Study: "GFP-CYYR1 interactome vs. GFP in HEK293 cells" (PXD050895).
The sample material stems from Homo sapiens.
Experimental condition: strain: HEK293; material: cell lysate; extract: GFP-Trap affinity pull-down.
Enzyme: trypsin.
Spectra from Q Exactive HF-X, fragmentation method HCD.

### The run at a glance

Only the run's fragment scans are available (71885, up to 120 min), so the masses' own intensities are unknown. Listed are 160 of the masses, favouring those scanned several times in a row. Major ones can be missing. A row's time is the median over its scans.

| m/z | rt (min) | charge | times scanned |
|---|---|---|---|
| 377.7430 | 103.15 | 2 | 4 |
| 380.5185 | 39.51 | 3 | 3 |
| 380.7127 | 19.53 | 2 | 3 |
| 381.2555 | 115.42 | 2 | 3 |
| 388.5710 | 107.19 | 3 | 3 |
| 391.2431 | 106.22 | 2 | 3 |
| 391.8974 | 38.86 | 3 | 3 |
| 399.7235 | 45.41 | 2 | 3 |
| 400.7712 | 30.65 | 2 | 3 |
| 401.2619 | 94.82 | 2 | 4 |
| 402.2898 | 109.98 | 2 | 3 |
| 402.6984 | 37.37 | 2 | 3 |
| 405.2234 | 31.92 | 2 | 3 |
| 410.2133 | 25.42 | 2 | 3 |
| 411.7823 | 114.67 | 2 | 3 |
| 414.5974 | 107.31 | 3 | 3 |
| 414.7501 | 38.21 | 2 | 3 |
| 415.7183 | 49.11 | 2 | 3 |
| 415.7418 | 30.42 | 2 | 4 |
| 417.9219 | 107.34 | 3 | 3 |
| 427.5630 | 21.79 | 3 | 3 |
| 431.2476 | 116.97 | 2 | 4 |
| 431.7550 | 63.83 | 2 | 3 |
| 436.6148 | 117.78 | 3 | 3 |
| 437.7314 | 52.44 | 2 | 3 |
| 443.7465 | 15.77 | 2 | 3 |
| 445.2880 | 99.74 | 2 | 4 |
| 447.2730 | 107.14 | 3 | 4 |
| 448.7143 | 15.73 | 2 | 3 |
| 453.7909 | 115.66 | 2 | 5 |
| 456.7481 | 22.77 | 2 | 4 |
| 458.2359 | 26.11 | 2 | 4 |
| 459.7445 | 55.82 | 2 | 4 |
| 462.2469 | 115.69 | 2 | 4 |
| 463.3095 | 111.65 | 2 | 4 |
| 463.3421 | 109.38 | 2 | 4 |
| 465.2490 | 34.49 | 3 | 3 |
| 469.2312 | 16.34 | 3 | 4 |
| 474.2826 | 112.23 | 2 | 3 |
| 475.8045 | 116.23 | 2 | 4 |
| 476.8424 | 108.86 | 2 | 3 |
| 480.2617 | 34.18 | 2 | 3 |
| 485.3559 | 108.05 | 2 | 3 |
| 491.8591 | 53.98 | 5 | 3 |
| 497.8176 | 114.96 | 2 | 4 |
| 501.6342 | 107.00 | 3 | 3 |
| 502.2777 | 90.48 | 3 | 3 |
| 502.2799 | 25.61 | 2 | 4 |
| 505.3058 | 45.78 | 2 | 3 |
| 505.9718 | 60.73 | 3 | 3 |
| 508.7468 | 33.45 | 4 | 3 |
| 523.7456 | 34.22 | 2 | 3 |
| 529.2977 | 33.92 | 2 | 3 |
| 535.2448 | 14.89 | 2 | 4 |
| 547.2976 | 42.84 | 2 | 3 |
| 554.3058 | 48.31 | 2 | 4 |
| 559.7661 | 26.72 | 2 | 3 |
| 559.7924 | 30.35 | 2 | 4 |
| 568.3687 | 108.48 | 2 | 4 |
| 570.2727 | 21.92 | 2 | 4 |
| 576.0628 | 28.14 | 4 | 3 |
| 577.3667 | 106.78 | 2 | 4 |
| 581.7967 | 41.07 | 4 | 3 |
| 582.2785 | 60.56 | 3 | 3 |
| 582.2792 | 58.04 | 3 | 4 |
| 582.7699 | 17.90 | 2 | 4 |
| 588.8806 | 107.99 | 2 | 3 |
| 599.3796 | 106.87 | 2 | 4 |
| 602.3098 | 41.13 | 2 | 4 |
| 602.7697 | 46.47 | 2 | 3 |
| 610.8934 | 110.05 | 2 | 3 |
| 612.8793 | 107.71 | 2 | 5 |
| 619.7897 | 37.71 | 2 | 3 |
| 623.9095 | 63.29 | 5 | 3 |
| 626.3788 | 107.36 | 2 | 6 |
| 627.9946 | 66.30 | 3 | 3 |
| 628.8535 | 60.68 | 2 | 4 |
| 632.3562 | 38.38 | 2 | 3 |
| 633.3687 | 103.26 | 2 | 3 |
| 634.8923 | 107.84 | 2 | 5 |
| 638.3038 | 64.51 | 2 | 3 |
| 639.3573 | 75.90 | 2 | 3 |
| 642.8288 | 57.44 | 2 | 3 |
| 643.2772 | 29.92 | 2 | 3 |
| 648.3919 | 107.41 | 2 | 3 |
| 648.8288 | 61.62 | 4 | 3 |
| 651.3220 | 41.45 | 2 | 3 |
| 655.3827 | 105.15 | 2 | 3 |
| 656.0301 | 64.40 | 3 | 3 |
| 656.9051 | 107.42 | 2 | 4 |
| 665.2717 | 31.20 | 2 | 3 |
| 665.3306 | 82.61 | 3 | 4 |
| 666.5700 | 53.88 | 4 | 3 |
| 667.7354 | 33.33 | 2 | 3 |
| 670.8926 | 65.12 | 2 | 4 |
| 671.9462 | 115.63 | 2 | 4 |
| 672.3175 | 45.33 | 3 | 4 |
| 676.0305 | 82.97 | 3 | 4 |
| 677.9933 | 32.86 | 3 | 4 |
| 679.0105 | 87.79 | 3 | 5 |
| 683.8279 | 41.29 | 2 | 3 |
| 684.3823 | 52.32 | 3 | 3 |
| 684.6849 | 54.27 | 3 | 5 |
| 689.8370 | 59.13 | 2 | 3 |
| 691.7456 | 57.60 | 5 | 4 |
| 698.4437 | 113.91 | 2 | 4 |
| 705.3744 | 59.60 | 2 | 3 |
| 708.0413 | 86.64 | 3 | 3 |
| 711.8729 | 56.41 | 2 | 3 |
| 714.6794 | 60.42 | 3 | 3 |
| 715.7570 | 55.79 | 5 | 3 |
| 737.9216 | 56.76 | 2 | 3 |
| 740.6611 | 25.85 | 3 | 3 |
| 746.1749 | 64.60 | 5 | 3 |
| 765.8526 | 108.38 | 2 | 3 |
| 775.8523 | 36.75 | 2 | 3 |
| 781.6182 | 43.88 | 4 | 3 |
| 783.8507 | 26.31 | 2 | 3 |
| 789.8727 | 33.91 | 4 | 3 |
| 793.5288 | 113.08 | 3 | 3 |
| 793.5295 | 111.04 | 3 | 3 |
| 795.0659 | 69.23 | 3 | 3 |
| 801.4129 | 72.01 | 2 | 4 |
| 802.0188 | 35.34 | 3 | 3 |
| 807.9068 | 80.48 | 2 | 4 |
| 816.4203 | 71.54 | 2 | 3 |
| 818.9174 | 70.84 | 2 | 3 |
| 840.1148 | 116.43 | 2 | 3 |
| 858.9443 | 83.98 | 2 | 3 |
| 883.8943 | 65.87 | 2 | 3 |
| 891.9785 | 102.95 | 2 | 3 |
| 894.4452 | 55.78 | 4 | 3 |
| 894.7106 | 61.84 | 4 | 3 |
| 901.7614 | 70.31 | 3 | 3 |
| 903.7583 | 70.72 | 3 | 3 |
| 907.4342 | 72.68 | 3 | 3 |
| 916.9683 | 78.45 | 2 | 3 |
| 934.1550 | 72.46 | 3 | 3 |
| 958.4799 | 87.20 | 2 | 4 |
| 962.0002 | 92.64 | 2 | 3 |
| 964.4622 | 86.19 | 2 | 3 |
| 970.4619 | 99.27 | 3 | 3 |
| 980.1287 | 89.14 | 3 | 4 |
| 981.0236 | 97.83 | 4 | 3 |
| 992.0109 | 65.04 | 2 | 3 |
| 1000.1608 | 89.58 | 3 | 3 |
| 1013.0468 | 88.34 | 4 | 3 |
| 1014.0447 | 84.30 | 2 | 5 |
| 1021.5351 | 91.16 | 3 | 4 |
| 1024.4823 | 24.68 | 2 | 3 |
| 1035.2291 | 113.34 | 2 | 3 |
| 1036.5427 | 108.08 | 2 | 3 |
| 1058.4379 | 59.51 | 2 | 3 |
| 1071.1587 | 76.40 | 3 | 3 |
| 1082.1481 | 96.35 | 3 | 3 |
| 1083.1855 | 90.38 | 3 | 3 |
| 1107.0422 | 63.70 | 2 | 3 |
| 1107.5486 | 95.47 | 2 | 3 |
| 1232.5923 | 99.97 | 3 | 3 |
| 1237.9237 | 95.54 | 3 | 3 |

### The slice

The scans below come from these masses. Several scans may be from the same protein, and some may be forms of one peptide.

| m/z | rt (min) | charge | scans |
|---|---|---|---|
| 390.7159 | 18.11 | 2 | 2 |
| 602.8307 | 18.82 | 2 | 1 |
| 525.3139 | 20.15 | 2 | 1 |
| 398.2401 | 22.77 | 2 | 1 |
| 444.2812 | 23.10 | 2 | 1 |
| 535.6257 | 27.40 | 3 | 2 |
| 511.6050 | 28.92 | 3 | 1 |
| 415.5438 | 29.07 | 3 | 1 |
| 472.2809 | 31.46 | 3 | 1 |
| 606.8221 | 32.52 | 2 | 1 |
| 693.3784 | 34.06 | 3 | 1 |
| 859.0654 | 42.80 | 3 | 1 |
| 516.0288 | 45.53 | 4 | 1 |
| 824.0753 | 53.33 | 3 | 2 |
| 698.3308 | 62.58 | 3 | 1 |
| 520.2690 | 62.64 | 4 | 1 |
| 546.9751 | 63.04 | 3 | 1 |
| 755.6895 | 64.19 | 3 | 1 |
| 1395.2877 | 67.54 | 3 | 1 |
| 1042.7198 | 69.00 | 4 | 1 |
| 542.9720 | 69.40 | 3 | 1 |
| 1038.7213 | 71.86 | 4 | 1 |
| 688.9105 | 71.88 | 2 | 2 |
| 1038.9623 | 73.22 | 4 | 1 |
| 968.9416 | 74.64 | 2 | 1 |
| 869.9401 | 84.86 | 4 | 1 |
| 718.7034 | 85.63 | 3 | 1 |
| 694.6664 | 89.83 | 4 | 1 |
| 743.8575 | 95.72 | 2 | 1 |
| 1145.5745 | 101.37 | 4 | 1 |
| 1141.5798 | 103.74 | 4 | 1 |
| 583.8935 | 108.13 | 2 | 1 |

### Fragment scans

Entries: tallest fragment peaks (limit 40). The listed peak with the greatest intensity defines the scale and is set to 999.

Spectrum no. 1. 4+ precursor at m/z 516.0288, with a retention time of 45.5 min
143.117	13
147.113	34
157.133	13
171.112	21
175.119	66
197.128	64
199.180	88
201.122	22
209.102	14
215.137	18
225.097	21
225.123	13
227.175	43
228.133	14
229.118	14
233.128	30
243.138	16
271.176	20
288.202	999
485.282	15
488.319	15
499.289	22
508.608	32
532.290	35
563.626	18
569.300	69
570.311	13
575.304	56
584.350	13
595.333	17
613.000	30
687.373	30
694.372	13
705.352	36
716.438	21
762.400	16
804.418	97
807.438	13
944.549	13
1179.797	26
Annotated peaks: y1 +K = 147.11 | y4 +NKV = 488.32 | y6 +DL = 716.44 | y8 +DI = 944.55 | y13^2+ = 762.40 | y13^3+ = 508.61 | y14^3+ +A = 532.29 | y15^3+ +E = 575.30 | y16^3+ +I = 613.00 | b2 +(pyro)-QL = 225.12 | a2 = 197.13
Top candidate: (pyro)-QLIEAHEQGKDIDLNKVK (probable, 90%)

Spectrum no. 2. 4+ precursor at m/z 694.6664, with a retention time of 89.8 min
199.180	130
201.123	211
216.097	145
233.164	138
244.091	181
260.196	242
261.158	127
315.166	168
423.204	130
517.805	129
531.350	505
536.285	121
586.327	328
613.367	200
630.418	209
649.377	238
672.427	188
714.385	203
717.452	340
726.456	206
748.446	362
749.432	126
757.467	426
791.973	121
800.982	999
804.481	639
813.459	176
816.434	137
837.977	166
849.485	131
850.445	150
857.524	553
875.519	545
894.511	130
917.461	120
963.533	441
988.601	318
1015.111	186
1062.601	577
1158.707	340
Annotated peaks: y2 +LK = 260.20 | y5 +GTI = 531.35 | y6 +V = 630.42 | y7 +S = 717.45 | y8 +S = 804.48 | y9 +A = 875.52 | y10 +I = 988.60 | y12 +GI = 1158.71 | y16^2+ = 757.47 | y17^2+ +S = 800.98 | y18^2+ +I = 857.52 | b3 +MKY = 423.20 | b4 +I = 536.29 | b5 +L = 649.38 | b6 +V = 748.45 | b7 +T = 849.49 | b9 +GG = 963.53 | b10 +V = 1062.60 | b17^2+ = 837.98 | b18^2+ +I = 894.51 | y17-H2O^2+ = 791.97 | internal VT = 201.12 | internal TGG = 216.10 | internal VTGG = 315.17
Top candidate: MKYILVTGGVISGIGKGIIASSVGTILK (confident, 99%)

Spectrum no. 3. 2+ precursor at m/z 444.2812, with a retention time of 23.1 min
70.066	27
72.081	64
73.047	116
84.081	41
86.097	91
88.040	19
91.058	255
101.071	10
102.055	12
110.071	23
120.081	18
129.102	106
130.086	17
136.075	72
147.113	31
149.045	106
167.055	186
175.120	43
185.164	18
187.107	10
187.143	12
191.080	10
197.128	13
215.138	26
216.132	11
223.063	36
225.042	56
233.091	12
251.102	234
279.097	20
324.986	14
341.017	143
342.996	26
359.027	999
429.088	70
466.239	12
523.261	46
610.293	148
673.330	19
Annotated peaks: no assignments
Top candidate: unknown

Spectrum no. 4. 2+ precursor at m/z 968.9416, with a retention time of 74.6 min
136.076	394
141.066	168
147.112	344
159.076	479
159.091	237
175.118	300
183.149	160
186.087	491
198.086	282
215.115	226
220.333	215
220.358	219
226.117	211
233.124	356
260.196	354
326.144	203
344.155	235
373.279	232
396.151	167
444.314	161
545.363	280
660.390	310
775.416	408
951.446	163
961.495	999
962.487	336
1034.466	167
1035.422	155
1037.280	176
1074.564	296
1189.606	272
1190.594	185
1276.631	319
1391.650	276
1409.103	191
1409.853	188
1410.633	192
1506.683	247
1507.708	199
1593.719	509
Annotated peaks: y1 +K = 147.11 | y2 +I = 260.20 | y3 +L = 373.28 | y4 +A = 444.31 | y5 +T = 545.36 | y6 +D = 660.39 | y7 +D = 775.42 | y8 +W = 961.50 | y10 +DI = 1189.61 | y11 +S = 1276.63 | y12 +D = 1391.65 | y13 +D = 1506.68 | y14 +S = 1593.72 | b2 +GT = 159.08 | b4 +GQ = 344.16 | b2-H2O = 141.07 | b3-H2O = 198.09 | b4-H2O = 326.14 | internal GQ = 186.09 | imm. W = 159.09
Top candidate: GTGQSDDSDIWDDTALIK (confident, 99%)

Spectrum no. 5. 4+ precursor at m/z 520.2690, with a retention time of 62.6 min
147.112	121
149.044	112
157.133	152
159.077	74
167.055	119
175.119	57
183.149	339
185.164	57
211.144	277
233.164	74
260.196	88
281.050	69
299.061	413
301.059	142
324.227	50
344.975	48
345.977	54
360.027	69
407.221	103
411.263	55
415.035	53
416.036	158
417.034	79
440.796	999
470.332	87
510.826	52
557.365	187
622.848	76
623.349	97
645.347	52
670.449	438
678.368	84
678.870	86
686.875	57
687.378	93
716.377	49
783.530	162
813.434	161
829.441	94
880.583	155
Annotated peaks: y1 +R = 175.12 | y5 = 645.35 | y6 +A = 716.38 | y7 +P = 813.43 | y7^2+ = 407.22 | a2 = 233.16
Top candidate: IFMEKGDMVTLPAGIYHR (possible, 60%); something else (possible, 40%)
Likely also present: GTPLISPLIK (2+), giving y1 = 147.11 | b2 = 159.08 | y2 = 260.20 | y4 = 470.33 | y5 = 557.37 | y6 = 670.45 | y7 = 783.53 | y8 = 880.58

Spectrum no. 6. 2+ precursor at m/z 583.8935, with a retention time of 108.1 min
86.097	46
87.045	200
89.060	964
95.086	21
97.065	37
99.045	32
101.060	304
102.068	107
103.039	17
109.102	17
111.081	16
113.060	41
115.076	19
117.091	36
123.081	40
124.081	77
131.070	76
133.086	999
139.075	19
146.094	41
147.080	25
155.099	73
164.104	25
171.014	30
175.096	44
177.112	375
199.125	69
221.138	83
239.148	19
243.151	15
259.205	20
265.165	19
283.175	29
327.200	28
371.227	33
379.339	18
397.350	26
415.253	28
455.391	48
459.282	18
Annotated peaks: no assignments
Top candidate: no confident match

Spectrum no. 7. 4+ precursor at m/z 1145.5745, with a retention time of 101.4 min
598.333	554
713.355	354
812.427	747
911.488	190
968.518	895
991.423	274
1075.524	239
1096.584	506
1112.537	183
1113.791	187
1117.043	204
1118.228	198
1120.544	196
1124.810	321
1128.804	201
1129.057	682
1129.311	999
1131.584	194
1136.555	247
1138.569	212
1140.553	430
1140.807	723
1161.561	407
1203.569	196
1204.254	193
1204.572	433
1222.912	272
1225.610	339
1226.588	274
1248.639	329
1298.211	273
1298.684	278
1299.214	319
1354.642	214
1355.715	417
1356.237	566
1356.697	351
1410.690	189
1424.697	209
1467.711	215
Annotated peaks: y4 = 598.33 | y5 +D = 713.36 | y6 +V = 812.43 | y7 +V = 911.49 | y8 +G = 968.52 | y9 +Q = 1096.58 | y10 +E = 1225.61 | y11 +E = 1354.64 | y12 +L = 1467.71 | y22^2+ = 1298.21 | y23^2+ +D = 1355.72 | y38^4+ = 1117.04 | b28^3+ = 1075.52 | b30^3+ +EE = 1161.56 | b31^3+ +Q = 1204.25 | precursor-H2O^4+ = 1140.81
Top candidate: ISM(ox)FCHVEPEQVICVHDVSSIYRVPLLLEEQGVVDYFLR as its M+1 isotope (likely, 80%); ISM(ox)FCHVEPEQ(deam)VICVHDVSSIYRVPLLLEEQGVVDYFLR (unlikely, 10%); something else (unlikely, 10%)
The 1 Da shift has two readings: isotope or deamidation.

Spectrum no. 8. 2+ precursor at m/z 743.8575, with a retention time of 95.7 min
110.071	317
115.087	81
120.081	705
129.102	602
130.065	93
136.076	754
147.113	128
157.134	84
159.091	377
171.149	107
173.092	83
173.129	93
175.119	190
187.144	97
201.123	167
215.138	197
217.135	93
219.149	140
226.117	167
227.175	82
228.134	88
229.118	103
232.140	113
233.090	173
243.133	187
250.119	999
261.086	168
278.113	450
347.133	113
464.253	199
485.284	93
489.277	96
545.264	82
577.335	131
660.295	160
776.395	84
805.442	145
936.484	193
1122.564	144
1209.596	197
Annotated peaks: y1 +K = 147.11 | y2 +C = 250.12 | y4 +TI = 464.25 | y5 +I = 577.34 | y7 +DI = 805.44 | y8 +M = 936.48 | y9 +W = 1122.56 | y10 +S = 1209.60 | b2 +NY = 278.11 | y1-H2O = 129.10 | b2-NH3 = 261.09 | b3-H2O = 347.13 | internal IT-CO = 187.14 | internal DI-CO = 201.12 | internal IT = 215.14 | internal II = 227.18 | internal DI = 229.12 | imm. Y = 136.08 | imm. W = 159.09
Top candidate: NYSWMDIITICK (confident, 99%)

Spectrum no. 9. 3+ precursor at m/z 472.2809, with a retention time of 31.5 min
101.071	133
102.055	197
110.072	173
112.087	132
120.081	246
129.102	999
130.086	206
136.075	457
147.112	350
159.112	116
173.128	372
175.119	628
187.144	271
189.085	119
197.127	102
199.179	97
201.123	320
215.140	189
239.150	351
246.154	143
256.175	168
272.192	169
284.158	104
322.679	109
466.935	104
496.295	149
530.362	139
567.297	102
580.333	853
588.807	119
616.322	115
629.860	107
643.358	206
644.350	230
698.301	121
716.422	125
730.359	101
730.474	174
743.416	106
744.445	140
Annotated peaks: y1 +R = 175.12 | y4^2+ +LVR = 272.19 | y9^2+ = 580.33 | b2 +VR = 256.18 | b5 +PYQ = 644.35 | b5^2+ = 322.68 | b6 +V = 743.42 | b2-NH3 = 239.15 | b2-NH3^2+ = 120.08 | imm. Q = 101.07 | imm. E = 102.06 | imm. R-NH3 = 112.09 | imm. Y = 136.08
Top candidate: VRPYQVELVRR (confident, 99%)

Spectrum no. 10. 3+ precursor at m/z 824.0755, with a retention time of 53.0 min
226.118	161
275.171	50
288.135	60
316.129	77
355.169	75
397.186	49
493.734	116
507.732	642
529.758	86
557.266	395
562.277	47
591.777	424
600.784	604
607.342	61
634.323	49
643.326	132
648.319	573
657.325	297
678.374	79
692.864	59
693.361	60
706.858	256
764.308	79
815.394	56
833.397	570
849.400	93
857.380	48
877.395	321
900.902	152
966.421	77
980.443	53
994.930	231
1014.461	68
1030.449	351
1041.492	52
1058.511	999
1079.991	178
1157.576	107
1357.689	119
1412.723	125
Annotated peaks: y2 +QK = 275.17 | y5 +TGE = 562.28 | y8 +PSS = 833.40 | y10 +PQ = 1058.51 | y10^2+ = 529.76 | y11 +V = 1157.58 | y13 +SL = 1357.69 | b6 = 764.31 | b7 +I = 877.40 | b8 +H = 1014.46 | b8^2+ = 507.73 | b9^2+ +V = 557.27 | b10^2+ +S = 600.78 | b11^2+ +L = 657.33 | b12 +V = 1412.72 | b12^2+ = 706.86 | y8-H2O = 815.39 | y10-NH3 = 1041.49 | b10-H2O^2+ = 591.78 | b11-H2O^2+ = 648.32 | a7 = 849.40 | internal PQ = 226.12
Top candidate: RENFCNIHVSLVPQPSSTGEQK (probable, 90%)

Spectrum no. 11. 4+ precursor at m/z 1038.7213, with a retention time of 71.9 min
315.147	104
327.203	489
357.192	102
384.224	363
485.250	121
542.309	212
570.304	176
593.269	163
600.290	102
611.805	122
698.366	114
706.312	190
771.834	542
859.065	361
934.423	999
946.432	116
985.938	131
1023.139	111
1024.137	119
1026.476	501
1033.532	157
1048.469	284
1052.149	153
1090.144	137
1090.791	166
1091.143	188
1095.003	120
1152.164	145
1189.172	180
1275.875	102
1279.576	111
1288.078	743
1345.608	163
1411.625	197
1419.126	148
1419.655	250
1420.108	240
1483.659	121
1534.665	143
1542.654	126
Annotated peaks: y9 = 934.42 | y10 +N = 1048.47 | y11^2+ +H = 593.27 | y13 +PE = 1411.63 | y13^2+ = 706.31 | y14 +M = 1542.65 | y14^2+ = 771.83 | y19^2+ = 1026.48 | y20^2+ +H = 1095.00 | y24^2+ = 1288.08 | y24^3+ = 859.07 | y25^2+ +D = 1345.61 | y26^2+ +F = 1419.13 | y26^3+ = 946.43 | y27^2+ +E = 1483.66 | y28^3+ +T = 1023.14 | y29^3+ +S = 1052.15 | y30^3+ +N = 1090.14 | y32^3+ +DA = 1152.16 | y35^3+ +GWQ = 1275.88 | b3 +NVL = 327.20 | b4 +G = 384.22 | b5 +W = 570.30 | b6 +Q = 698.37 | b26^2+ = 1419.66 | y24-NH3^2+ = 1279.58 | a5 = 542.31 | internal WQ = 315.15 | internal LGW = 357.19 | internal LGWQ = 485.25
Top candidate: NVLGWQDANSTEFDPTTSHPVVVDMPEHNPGQMGGTMR (confident, 99%)

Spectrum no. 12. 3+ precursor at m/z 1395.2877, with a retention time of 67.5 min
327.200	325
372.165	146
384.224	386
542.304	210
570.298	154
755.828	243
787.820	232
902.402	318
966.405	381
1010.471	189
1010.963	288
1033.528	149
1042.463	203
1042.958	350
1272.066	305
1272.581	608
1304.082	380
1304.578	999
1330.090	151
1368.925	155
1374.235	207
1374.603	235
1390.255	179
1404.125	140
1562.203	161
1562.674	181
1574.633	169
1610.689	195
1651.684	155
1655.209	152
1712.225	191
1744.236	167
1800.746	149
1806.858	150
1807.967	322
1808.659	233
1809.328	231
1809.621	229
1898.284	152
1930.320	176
Against scan 11, this peptide measures about 31.99 Da heavier. Shared peaks include that scan's b3, b4 and b5. Shifted by that mass, divided by the ion's charge: that scan's y9 to 966.41, y14 to 1574.63, y14^2+ to 787.82, y19^2+ to 1042.46, y24^2+ to 1304.08.
Annotated peaks: y9 = 966.41 | y14 = 1574.63 | y14^2+ = 787.82 | y19^2+ = 1042.46 | y24^2+ = 1304.08 | b3 +NVL = 327.20 | b4 +G = 384.22 | b5 +W = 570.30 | y9-CH4SO = 902.40 | y14-CH4SO^2+ = 755.83 | y19-CH4SO^2+ = 1010.47 | a5 = 542.30 | internal GWQ = 372.17 | y19^2+ iso1 = 1042.96 | y24^2+ iso1 = 1304.58
Top candidate: NVLGWQDANSTEFDPTTSHPVVVDMPEHNPGQM(ox)GGTM(ox)R (possible, 60%); something else (possible, 40%)

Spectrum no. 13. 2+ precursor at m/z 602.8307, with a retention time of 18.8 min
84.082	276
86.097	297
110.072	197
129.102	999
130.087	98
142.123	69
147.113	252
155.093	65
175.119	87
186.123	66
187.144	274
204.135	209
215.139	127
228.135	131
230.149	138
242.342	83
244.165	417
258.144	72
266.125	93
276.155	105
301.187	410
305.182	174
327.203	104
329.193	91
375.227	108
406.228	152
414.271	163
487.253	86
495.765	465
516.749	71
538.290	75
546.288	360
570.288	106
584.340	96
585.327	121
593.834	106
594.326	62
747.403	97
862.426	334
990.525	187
Annotated peaks: y1 +K = 147.11 | y2 +G = 204.14 | y3 +T = 305.18 | y4 +T = 406.23 | y7 +NNL = 747.40 | y8 +D = 862.43 | y9 +K = 990.53 | y9^2+ = 495.77 | y10^2+ +T = 546.29 | b2 +LT = 215.14 | y1-H2O = 129.10 | y1-NH3 = 130.09 | y2-H2O = 186.12 | y9-NH3^2+ = 487.25 | a2 = 187.14 | internal NL = 228.14 | internal TK = 230.15 | imm. K-NH3 = 84.08 | imm. L/I = 86.10
Top candidate: LTKDNNLTTGK (confident, 99%)

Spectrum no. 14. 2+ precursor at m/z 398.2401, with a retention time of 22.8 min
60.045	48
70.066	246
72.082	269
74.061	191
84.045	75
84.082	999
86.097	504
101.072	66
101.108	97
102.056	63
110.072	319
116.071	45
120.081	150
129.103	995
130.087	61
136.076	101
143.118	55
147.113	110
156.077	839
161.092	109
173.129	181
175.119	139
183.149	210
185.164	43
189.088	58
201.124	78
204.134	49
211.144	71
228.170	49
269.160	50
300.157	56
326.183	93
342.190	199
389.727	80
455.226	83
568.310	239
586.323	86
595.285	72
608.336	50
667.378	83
Annotated peaks: y1 +K = 147.11 | y2 +G = 204.13 | y6 = 667.38 | y1-H2O = 129.10 | y1-NH3 = 130.09 | b3-NH3 = 300.16 | a1 = 101.11 | precursor-NH3^2+ = 389.73 | imm. S = 60.05 | imm. T = 74.06 | imm. K-NH3 = 84.08 | imm. F = 120.08
Top candidate: KSTKFGK (probable, 90%)

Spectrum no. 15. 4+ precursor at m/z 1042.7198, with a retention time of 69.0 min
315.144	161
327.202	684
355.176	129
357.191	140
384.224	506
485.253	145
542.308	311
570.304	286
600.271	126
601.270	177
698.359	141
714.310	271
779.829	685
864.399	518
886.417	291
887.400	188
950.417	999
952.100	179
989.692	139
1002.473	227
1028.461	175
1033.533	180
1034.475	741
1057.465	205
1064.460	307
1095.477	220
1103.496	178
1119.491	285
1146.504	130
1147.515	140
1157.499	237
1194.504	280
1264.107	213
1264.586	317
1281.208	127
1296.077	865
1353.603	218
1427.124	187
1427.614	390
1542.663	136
Against scan 11, the neutral mass is about 15.99 Da heavier. The peaks in common include scan 11's b3, b4, b5 and b6. Shifted by that mass, divided by the ion's charge: scan 11's y9 to 950.42, y10 to 1064.46, y11^2+ to 601.27, y13 to 1427.61, y13^2+ to 714.31.
Annotated peaks: y9 = 950.42 | y10 +N = 1064.46 | y11^2+ +H = 601.27 | y13 +PE = 1427.61 | y13^2+ = 714.31 | y14^2+ +M = 779.83 | y19^2+ = 1034.48 | y21^2+ +SH = 1146.50 | y24^2+ +PTT = 1296.08 | y24^3+ = 864.40 | y25^2+ +D = 1353.60 | y26^2+ +F = 1427.12 | y28^3+ +TE = 1028.46 | y29^3+ +S = 1057.47 | y30^3+ +N = 1095.48 | y32^3+ +DA = 1157.50 | y35^3+ +GWQ = 1281.21 | b3 +NVL = 327.20 | b4 +G = 384.22 | b5 +W = 570.30 | b6 +Q = 698.36 | y9-CH4SO = 886.42 | y19-CH4SO^2+ = 1002.47 | a5 = 542.31 | internal WQ = 315.14 | internal LGW = 357.19 | internal LGWQ = 485.25
Top candidate: NVLGWQDANSTEFDPTTSHPVVVDMPEHNPGQM(ox)GGTMR (likely, 70%); NVLGWQDANSTEFDPTTSHPVVVDMPEHNPGQMGGTM(ox)R (unlikely, 20%)
These differ only in where the modification sits.

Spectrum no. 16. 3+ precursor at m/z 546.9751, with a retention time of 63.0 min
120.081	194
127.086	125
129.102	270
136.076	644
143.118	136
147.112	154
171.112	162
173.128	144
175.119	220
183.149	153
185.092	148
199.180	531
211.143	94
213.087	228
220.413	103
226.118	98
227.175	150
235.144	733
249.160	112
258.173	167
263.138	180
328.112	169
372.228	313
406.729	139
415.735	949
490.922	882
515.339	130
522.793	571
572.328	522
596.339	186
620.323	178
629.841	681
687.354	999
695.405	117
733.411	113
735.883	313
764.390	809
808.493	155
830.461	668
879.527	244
Annotated peaks: y1 +K = 147.11 | y5 = 596.34 | y6 +V = 695.41 | y7 +L = 808.49 | y8 +A = 879.53 | b2 +LL = 227.18 | y1-H2O = 129.10 | a2 = 199.18 | imm. Y = 136.08
Top candidate: LLETCSIALVGKYTK (probable, 90%)

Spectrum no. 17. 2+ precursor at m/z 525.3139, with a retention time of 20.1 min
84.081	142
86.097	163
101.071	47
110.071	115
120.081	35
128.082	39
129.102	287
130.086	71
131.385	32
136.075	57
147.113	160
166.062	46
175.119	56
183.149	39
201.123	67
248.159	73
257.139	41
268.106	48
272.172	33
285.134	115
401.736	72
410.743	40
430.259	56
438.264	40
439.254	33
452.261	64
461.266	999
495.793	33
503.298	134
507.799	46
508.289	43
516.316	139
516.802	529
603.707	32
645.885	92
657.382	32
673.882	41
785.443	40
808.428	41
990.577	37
Annotated peaks: y1 +K = 147.11 | y2 +T = 248.16 | b6^2+ = 401.74 | b7^2+ +T = 452.26 | y1-H2O = 129.10 | y1-NH3 = 130.09 | y7-H2O^2+ = 438.26 | b5-NH3 = 657.38 | b6-NH3 = 785.44 | precursor-H2O^2+ = 516.32 | precursor-NH3^2+ = 516.80 | imm. K-NH3 = 84.08 | imm. L/I = 86.10 | imm. Q = 101.07 | imm. F = 120.08
Top candidate: RRTLFQTK (probable, 90%)

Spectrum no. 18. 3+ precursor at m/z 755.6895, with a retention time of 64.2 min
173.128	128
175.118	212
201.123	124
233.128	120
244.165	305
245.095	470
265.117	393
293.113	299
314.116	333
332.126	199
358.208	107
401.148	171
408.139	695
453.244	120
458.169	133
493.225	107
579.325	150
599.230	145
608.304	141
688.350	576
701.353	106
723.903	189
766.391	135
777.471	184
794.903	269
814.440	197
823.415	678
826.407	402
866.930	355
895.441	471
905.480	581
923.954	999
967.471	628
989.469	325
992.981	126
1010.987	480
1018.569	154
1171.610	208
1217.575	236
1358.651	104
Annotated peaks: y1 +R = 175.12 | y6 = 777.47 | y11^2+ = 688.35 | y13^2+ +GV = 766.39 | y14^2+ +G = 794.90 | y15^2+ +G = 823.42 | y16^2+ +S = 866.93 | y17^2+ +G = 895.44 | y18^2+ +G = 923.95 | y19^2+ +S = 967.47 | y20^2+ +S = 1010.99 | b2 +(ac)-AM = 245.10 | b3 +S = 332.13 | b3-H2O = 314.12 | b4-H2O = 401.15 | b5-H2O = 458.17 | internal PEQED = 599.23
Top candidate: (ac)-AMSSGGSGGGVPEQEDSVLFRR (confident, 99%)

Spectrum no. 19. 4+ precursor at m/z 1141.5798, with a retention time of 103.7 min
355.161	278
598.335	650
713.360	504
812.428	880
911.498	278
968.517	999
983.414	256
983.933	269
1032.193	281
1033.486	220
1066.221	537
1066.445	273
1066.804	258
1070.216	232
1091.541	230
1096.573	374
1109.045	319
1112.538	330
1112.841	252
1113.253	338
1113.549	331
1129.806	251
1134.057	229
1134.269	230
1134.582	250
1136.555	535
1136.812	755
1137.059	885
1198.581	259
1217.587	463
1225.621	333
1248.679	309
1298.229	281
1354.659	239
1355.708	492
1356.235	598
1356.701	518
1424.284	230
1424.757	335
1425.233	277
Annotated peaks: y4 = 598.34 | y5 +D = 713.36 | y6 +V = 812.43 | y7 +V = 911.50 | y8 +G = 968.52 | y9 +Q = 1096.57 | y10 +E = 1225.62 | y11 +E = 1354.66 | y21^2+ = 1248.68 | y22^2+ +V = 1298.23 | y23^2+ +D = 1355.71 | b28^3+ = 1070.22 | precursor-H2O^4+ = 1136.81 | precursor-NH3^4+ = 1137.06 | internal PEQ = 355.16
Top candidate: ISMFCHVEPEQVICVHDVSSIYRVPLLLEEQGVVDYFLR as its M+1 isotope (probable, 90%)

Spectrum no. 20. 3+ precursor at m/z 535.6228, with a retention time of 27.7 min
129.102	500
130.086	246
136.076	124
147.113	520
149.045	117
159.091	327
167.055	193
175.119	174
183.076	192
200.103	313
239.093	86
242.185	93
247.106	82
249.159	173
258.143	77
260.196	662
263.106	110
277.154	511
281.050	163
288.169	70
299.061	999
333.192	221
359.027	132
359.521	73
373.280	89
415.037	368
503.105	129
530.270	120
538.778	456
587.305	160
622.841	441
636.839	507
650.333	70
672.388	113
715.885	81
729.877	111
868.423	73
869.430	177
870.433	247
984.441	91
Annotated peaks: y1 +K = 147.11 | y2 +W = 333.19 | b8^2+ = 538.78 | b9^2+ +P = 587.31 | b10^2+ +V = 636.84 | b11^2+ +W = 729.88 | y1-H2O = 129.10 | y1-NH3 = 130.09 | b8-NH3^2+ = 530.27 | imm. W = 159.09
Top candidate: HRHRFEVNPVWK (probable, 90%)

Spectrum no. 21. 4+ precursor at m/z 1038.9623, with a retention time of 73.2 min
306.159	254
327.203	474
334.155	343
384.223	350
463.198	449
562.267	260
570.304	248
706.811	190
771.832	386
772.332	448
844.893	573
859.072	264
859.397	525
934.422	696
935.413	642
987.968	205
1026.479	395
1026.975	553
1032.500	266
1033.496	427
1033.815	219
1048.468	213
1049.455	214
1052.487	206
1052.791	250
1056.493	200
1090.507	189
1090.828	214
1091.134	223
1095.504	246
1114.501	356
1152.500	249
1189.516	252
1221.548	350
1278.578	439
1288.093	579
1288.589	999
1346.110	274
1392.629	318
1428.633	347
Annotated peaks: y2 +MR = 306.16 | y9 = 935.41 | y10 +N = 1049.46 | y13^2+ +PEH = 706.81 | y14^2+ +M = 772.33 | y19^2+ = 1026.98 | y20^2+ +H = 1095.50 | y24^2+ = 1288.59 | y24^3+ = 859.40 | y25^2+ +D = 1346.11 | y29^3+ = 1052.49 | y32^3+ +DAN = 1152.50 | b3 +NVL = 327.20 | b4 +G = 384.22 | b5 +W = 570.30 | b20-H2O^2+ = 1090.51
Top candidate: NVLGWQDANSTEFDPTTSHPVVVDMPEHNPGQ(deam)MGGTMR (possible, 40%); NVLGWQDANSTEFDPTTSHPVVVDMPEHN(deam)PGQMGGTMR (possible, 40%); something else (unlikely, 20%)
These differ only in where the modification sits.

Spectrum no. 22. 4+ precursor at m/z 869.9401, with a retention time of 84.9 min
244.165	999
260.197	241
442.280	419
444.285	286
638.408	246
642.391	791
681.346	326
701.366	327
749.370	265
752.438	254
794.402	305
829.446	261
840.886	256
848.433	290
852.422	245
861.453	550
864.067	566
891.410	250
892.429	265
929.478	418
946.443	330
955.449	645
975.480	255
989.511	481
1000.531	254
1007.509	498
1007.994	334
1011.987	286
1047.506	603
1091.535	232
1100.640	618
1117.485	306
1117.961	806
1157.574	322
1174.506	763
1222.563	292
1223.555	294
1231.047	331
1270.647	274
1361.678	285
Annotated peaks: y2 +PK = 244.17 | y4 +SI = 444.29 | y7 +CGP = 701.37 | y9 +DI = 929.48 | y11 +DI = 1157.57 | y12 +L = 1270.65 | b16^2+ = 840.89 | b17^2+ +T = 891.41 | b18^2+ +Q = 955.45 | b19^2+ +I = 1011.99 | b20^2+ +A = 1047.51 | b18-H2O^2+ = 946.44
Top candidate: STFSAHLAHGLAEDENTQIALLDIDICGPSIPK (probable, 90%)

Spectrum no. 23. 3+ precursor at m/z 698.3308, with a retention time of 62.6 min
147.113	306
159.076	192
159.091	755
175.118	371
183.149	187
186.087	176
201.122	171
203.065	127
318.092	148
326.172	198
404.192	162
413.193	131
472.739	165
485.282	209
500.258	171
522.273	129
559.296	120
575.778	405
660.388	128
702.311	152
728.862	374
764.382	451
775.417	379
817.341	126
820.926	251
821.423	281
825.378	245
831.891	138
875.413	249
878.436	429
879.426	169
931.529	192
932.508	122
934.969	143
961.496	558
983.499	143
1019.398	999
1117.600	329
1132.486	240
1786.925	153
Relative to scan 4, this peptide measures about 156.10 Da heavier. The peaks in common include that scan's y1, y6, y7 and y8. Shifted by that mass: that scan's b4 to 500.26 (b5 here).
Annotated peaks: y1 +K = 147.11 | y6 = 660.39 | y7 +D = 775.42 | y8 +W = 961.50 | b5 = 500.26 | b7 +SD = 702.31 | b8 +D = 817.34 | b10 +SD = 1019.40 | b11 +I = 1132.49 | y8-NH3^2+ = 472.74 | internal SDD = 318.09 | imm. W = 159.09
Top candidate: RGTGQSDDSDIWDDTALIK (probable, 90%)

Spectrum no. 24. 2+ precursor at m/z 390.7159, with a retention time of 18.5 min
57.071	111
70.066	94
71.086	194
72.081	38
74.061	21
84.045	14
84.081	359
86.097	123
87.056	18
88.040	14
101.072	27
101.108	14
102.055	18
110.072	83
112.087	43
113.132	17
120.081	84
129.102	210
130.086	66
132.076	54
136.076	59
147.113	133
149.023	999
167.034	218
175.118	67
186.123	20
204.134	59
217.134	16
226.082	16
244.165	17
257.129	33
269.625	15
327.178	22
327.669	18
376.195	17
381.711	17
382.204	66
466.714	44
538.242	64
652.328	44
Annotated peaks: y1 +K = 147.11 | y2 +G = 204.13 | y6 = 652.33 | b2 +KG = 186.12 | y1-H2O = 129.10 | y1-NH3 = 130.09 | a1 = 101.11 | precursor-H2O^2+ = 381.71 | precursor-NH3^2+ = 382.20 | imm. K-NH3 = 84.08 | imm. L/I = 86.10 | imm. D = 88.04 | imm. Y = 136.08
Top candidate: KGDYLGK (confident, 98%)

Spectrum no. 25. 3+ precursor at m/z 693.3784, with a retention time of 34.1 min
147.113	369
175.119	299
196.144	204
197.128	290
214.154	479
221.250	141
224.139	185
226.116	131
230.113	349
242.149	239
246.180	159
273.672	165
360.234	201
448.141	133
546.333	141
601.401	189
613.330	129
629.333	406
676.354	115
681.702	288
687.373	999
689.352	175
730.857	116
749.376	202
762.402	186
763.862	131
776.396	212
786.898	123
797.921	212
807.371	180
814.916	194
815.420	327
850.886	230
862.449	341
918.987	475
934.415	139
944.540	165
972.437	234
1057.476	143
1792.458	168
Relative to scan 1, this peptide measures about 17.03 Da heavier. The peaks in common include that scan's y1, y8 and y13^2+. Shifted by that mass: scan 1's b2 to 242.15.
Annotated peaks: y1 +K = 147.11 | y2 +V = 246.18 | y5 +LNK = 601.40 | y8 +DID = 944.54 | y13^2+ = 762.40 | y14^2+ +A = 797.92 | y15^2+ +E = 862.45 | y16^2+ +I = 918.99 | b2 +QL = 242.15 | b2-H2O = 224.14 | b13-NH3^2+ = 730.86 | b14-H2O^2+ = 786.90 | a2 = 214.15 | precursor-H2O^3+ = 687.37
Top candidate: QLIEAHEQGKDIDLNKVK (probable, 90%)

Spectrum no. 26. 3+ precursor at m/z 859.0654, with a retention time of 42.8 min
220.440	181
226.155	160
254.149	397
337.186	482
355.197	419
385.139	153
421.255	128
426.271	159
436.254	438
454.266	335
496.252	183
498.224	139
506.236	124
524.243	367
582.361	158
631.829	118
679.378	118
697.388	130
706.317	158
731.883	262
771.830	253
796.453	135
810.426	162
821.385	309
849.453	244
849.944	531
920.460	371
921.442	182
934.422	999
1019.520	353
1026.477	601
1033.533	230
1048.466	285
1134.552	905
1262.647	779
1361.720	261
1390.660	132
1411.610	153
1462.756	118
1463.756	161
Against scan 11, this peptide measures about 1576.68 Da lighter. The peaks in common include scan 11's y9, y10, y13, y13^2+, y14^2+ and y19^2+.
Annotated peaks: y9 = 934.42 | y10 +N = 1048.47 | y13 +PEH = 1411.61 | y13^2+ = 706.32 | y14^2+ +M = 771.83 | y19^2+ = 1026.48 | b5 = 524.24 | b10 = 1033.53 | b13 +MPE = 1390.66 | b15^2+ +HN = 821.39 | b5-H2O = 506.24 | a5 = 496.25
Top candidate: PTTSHPVVVDMPEHNPGQMGGTMR (probable, 90%)

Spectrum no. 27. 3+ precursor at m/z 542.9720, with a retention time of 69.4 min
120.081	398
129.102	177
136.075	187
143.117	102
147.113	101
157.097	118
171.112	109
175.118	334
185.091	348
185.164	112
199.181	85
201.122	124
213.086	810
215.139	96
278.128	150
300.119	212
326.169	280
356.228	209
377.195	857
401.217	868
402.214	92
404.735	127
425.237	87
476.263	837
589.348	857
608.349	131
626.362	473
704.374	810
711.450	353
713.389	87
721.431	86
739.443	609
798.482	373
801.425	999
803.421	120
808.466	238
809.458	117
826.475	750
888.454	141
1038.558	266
Annotated peaks: y1 +R = 175.12 | y2 +C = 278.13 | y3 +V = 377.20 | y4 +V = 476.26 | y5 +L = 589.35 | y6 +D = 704.37 | y7 +P = 801.43 | y7^2+ = 401.22 | y8 +S = 888.45 | b6 = 626.36 | b7 +L = 739.44 | b8 +S = 826.48 | b10 +PD = 1038.56 | b6-H2O = 608.35 | b7-H2O = 721.43 | b8-H2O = 808.47 | b8-H2O^2+ = 404.74 | a2 = 215.14 | a7 = 711.45 | a8 = 798.48 | internal GL-CO = 143.12 | internal SP-CO = 157.10 | internal GL = 171.11 | internal SP = 185.09 | internal LS = 201.12 | internal PD = 213.09 | internal SPD = 300.12 | internal PDL = 326.17 | internal PDLV = 425.24
Top candidate: ELRGLGLSPDLVVCR (confident, 99%)

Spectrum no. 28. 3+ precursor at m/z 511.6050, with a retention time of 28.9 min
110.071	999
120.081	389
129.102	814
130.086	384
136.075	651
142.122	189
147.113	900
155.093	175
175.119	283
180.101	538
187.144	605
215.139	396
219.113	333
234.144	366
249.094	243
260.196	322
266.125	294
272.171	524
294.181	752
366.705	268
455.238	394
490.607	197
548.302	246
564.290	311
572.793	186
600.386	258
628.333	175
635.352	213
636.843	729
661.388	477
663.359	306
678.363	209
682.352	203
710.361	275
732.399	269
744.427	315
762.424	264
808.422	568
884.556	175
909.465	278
Annotated peaks: y1 +R = 175.12 | y5 = 635.35 | y6 +P = 732.40 | y6^2+ = 366.71 | y10^2+ = 636.84 | y10-NH3^2+ = 628.33 | imm. H = 110.07 | imm. F = 120.08 | imm. Y = 136.08
Top candidate: YPFHKQPPTYVR (probable, 90%)
Likely also present: LTM(ox)LNTVSK (2+), giving y1 = 147.11 | b2 = 215.14 | y2 = 234.14 | y5 = 548.30 | y6 = 661.39 | y7 = 808.42 | y8 = 909.47

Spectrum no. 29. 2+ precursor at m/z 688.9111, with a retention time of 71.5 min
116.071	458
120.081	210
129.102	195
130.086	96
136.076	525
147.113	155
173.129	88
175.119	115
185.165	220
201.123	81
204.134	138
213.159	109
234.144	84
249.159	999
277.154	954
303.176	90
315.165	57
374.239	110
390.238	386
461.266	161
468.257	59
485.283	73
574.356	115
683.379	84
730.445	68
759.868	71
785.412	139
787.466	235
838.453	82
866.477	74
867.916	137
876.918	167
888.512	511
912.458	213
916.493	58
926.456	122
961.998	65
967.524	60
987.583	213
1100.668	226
Annotated peaks: y1 +K = 147.11 | y2 +G = 204.13 | y4 +GI = 374.24 | y5 +S = 461.27 | y6 +I = 574.36 | y8 +GV = 730.45 | y9 +G = 787.47 | y10 +T = 888.51 | y11 +V = 987.58 | y12 +L = 1100.67 | b2 +YI = 277.15 | b3 +L = 390.24 | y1-H2O = 129.10 | y1-NH3 = 130.09 | a2 = 249.16 | internal VT-CO = 173.13 | internal LV-CO = 185.17 | internal VT = 201.12 | internal LV = 213.16 | internal VTGG = 315.17 | imm. Y = 136.08
Top candidate: YILVTGGVISGIGK (confident, 99%)

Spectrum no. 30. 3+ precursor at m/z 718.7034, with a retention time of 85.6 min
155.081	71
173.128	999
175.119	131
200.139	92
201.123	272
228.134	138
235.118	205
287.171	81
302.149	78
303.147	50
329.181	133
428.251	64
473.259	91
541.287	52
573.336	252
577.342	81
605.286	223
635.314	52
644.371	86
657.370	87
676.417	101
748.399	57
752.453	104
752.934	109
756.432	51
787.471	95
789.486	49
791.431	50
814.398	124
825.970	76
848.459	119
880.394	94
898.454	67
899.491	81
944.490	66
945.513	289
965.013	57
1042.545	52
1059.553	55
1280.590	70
Annotated peaks: y1 +R = 175.12 | y6 = 880.39 | y10 = 1280.59 | y13^2+ +PHI = 814.40 | b2 +TV = 201.12 | b3 +Q = 329.18 | b4 +V = 428.25 | y4-H2O = 605.29 | a2 = 173.13 | internal PHITDA = 635.31
Top candidate: TVQVVPHITDAIQEWVM(diox)R (unlikely, 20%); TVQVVPHITDAIQEW(diox)VMR (unlikely, 15%); something else (likely, 65%)
These differ only in where the modification sits.

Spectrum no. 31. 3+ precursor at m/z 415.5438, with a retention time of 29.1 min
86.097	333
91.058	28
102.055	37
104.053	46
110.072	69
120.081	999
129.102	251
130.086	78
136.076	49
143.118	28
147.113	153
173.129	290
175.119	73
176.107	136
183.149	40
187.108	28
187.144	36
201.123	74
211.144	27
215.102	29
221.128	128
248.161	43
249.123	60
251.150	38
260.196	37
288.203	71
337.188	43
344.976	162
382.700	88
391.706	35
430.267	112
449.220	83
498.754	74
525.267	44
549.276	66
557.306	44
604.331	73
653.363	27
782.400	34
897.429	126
Annotated peaks: y1 +K = 147.11 | y2 +T = 248.16 | y4 +NY = 525.27 | y5 +K = 653.36 | y6 +E = 782.40 | y6^2+ = 391.71 | y7 +D = 897.43 | y7^2+ = 449.22 | y8^2+ +V = 498.75 | y9^2+ +T = 549.28 | b2 +FT = 249.12 | y1-H2O = 129.10 | y1-NH3 = 130.09 | y6-H2O^2+ = 382.70 | a2 = 221.13 | internal TV-CO = 173.13 | internal VD-CO = 187.11 | internal TV = 201.12 | internal VD = 215.10 | imm. E = 102.06 | imm. F = 120.08 | imm. Y = 136.08
Top candidate: FTVDEKNYTK (confident, 99%)

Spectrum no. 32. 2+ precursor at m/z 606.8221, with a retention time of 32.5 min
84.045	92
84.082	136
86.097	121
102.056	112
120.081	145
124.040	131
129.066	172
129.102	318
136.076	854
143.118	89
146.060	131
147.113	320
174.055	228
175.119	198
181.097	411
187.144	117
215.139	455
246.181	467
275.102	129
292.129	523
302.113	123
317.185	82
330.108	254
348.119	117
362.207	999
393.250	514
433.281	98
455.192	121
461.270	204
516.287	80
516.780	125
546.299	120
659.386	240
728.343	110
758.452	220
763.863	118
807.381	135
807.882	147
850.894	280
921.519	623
Annotated peaks: y1 +R = 175.12 | y4 +NKE = 546.30 | y5 +I = 659.39 | y6 +V = 758.45 | y7 +Y = 921.52 | b2 +YQ = 292.13 | b3 +Y = 455.19 | y8-H2O^2+ = 516.29 | y8-NH3^2+ = 516.78 | b2-NH3 = 275.10 | imm. E-H2O = 84.05 | imm. K-NH3 = 84.08 | imm. L/I = 86.10 | imm. E = 102.06 | imm. Y = 136.08
Top candidate: YQYVINKER (confident, 99%)

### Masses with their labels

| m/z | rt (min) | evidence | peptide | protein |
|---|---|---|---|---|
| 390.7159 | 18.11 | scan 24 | KGDYLGK | CTPS1 |
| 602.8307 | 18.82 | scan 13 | LTKDNNLTTGK | CTPS1 |
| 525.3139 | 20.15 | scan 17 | RRTLFQTK | CTPS1 |
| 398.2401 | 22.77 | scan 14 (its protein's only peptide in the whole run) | KSTKFGK | CLCN3 (rests on one peptide) |
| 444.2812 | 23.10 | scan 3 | unassigned | - |
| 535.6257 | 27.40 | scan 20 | HRHRFEVNPVWK | CTPS1 |
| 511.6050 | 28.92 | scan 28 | YPFHKQPPTYVR | LMF2 |
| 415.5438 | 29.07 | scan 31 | FTVDEKNYTK | ADI1 |
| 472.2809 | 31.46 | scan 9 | VRPYQVELVRR | ELP3 |
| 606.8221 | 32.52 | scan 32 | YQYVINKER | CTPS1 |
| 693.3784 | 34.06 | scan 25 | QLIEAHEQGKDIDLNKVK | ELP3 |
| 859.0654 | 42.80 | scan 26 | PTTSHPVVVDMPEHNPGQMGGTMR | CTPS1 |
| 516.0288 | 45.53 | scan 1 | (pyro)-QLIEAHEQGKDIDLNKVK | ELP3 |
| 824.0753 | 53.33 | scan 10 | RENFCNIHVSLVPQPSSTGEQK | CTPS1 |
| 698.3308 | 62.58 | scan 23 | RGTGQSDDSDIWDDTALIK | SMN1 |
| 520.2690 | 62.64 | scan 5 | IFMEKGDMVTLPAGIYHR (uncertain) | ADI1, if the peptide is right |
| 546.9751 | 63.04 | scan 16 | LLETCSIALVGKYTK | CTPS1 |
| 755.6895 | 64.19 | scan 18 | (ac)-AMSSGGSGGGVPEQEDSVLFRR | SMN1 |
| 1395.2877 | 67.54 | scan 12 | NVLGWQDANSTEFDPTTSHPVVVDMPEHNPGQM(ox)GGTM(ox)R (uncertain) | CTPS1, if the peptide is right |
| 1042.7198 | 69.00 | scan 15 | NVLGWQDANSTEFDPTTSHPVVVDMPEHNPGQM(ox)GGTMR (site uncertain) | CTPS1 |
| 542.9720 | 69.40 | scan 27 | ELRGLGLSPDLVVCR | CTPS1 |
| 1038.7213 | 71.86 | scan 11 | NVLGWQDANSTEFDPTTSHPVVVDMPEHNPGQMGGTMR | CTPS1 |
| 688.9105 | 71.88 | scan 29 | YILVTGGVISGIGK | CTPS1 (or a close relative) |
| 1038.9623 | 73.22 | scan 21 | NVLGWQDANSTEFDPTTSHPVVVDMPEHNPGQ(deam)MGGTMR (only a guess) | CTPS1, if the peptide is right |
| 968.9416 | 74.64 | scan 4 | GTGQSDDSDIWDDTALIK | SMN1 |
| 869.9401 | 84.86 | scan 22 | STFSAHLAHGLAEDENTQIALLDIDICGPSIPK | NUBP1 |
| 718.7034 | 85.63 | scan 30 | TVQVVPHITDAIQEWVM(diox)R (only a guess) | CTPS1, if the peptide is right |
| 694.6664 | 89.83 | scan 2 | MKYILVTGGVISGIGKGIIASSVGTILK | CTPS1 |
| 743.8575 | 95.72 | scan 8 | NYSWMDIITICK | ADI1 |
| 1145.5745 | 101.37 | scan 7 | ISM(ox)FCHVEPEQVICVHDVSSIYRVPLLLEEQGVVDYFLR as its M+1 isotope (uncertain) | CTPS1 |
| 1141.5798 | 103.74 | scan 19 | ISMFCHVEPEQVICVHDVSSIYRVPLLLEEQGVVDYFLR as its M+1 isotope | CTPS1 |
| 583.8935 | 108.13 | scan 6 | unassigned | - |

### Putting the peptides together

- Scans 1, 9 and 25: 2 peptides of Elongator complex protein 3 (ELP3, Q9H9T3). These scans cover residues 25-42 and 415-425 of its 547 residues.
- Scans 2, 7, 10, 11, 13, 15, 16, 17, 19, 20, 24, 26, 27, 29 and 32: 13 peptides of CTP synthase 1 (CTPS1, P17812). These scans cover residues 1-28, 82-92, 94-109, 172-193, 203-217, 230-268, 295-309, 412-449, 453-460 and 478-489 of its 591 residues. 1 of the peptides could also come from a close relative. Scans 12, 21 and 30 may belong here too.
- Scans 4, 18 and 23: 3 peptides of Survival motor neuron protein (SMN1, Q16637). These scans cover residues 2-41 of its 294 residues.
- Scans 8 and 31: 2 peptides of Acireductone dioxygenase (ADI1, Q9BV57). These scans cover residues 60-71 and 135-144 of its 179 residues. Scan 5 may belong here too.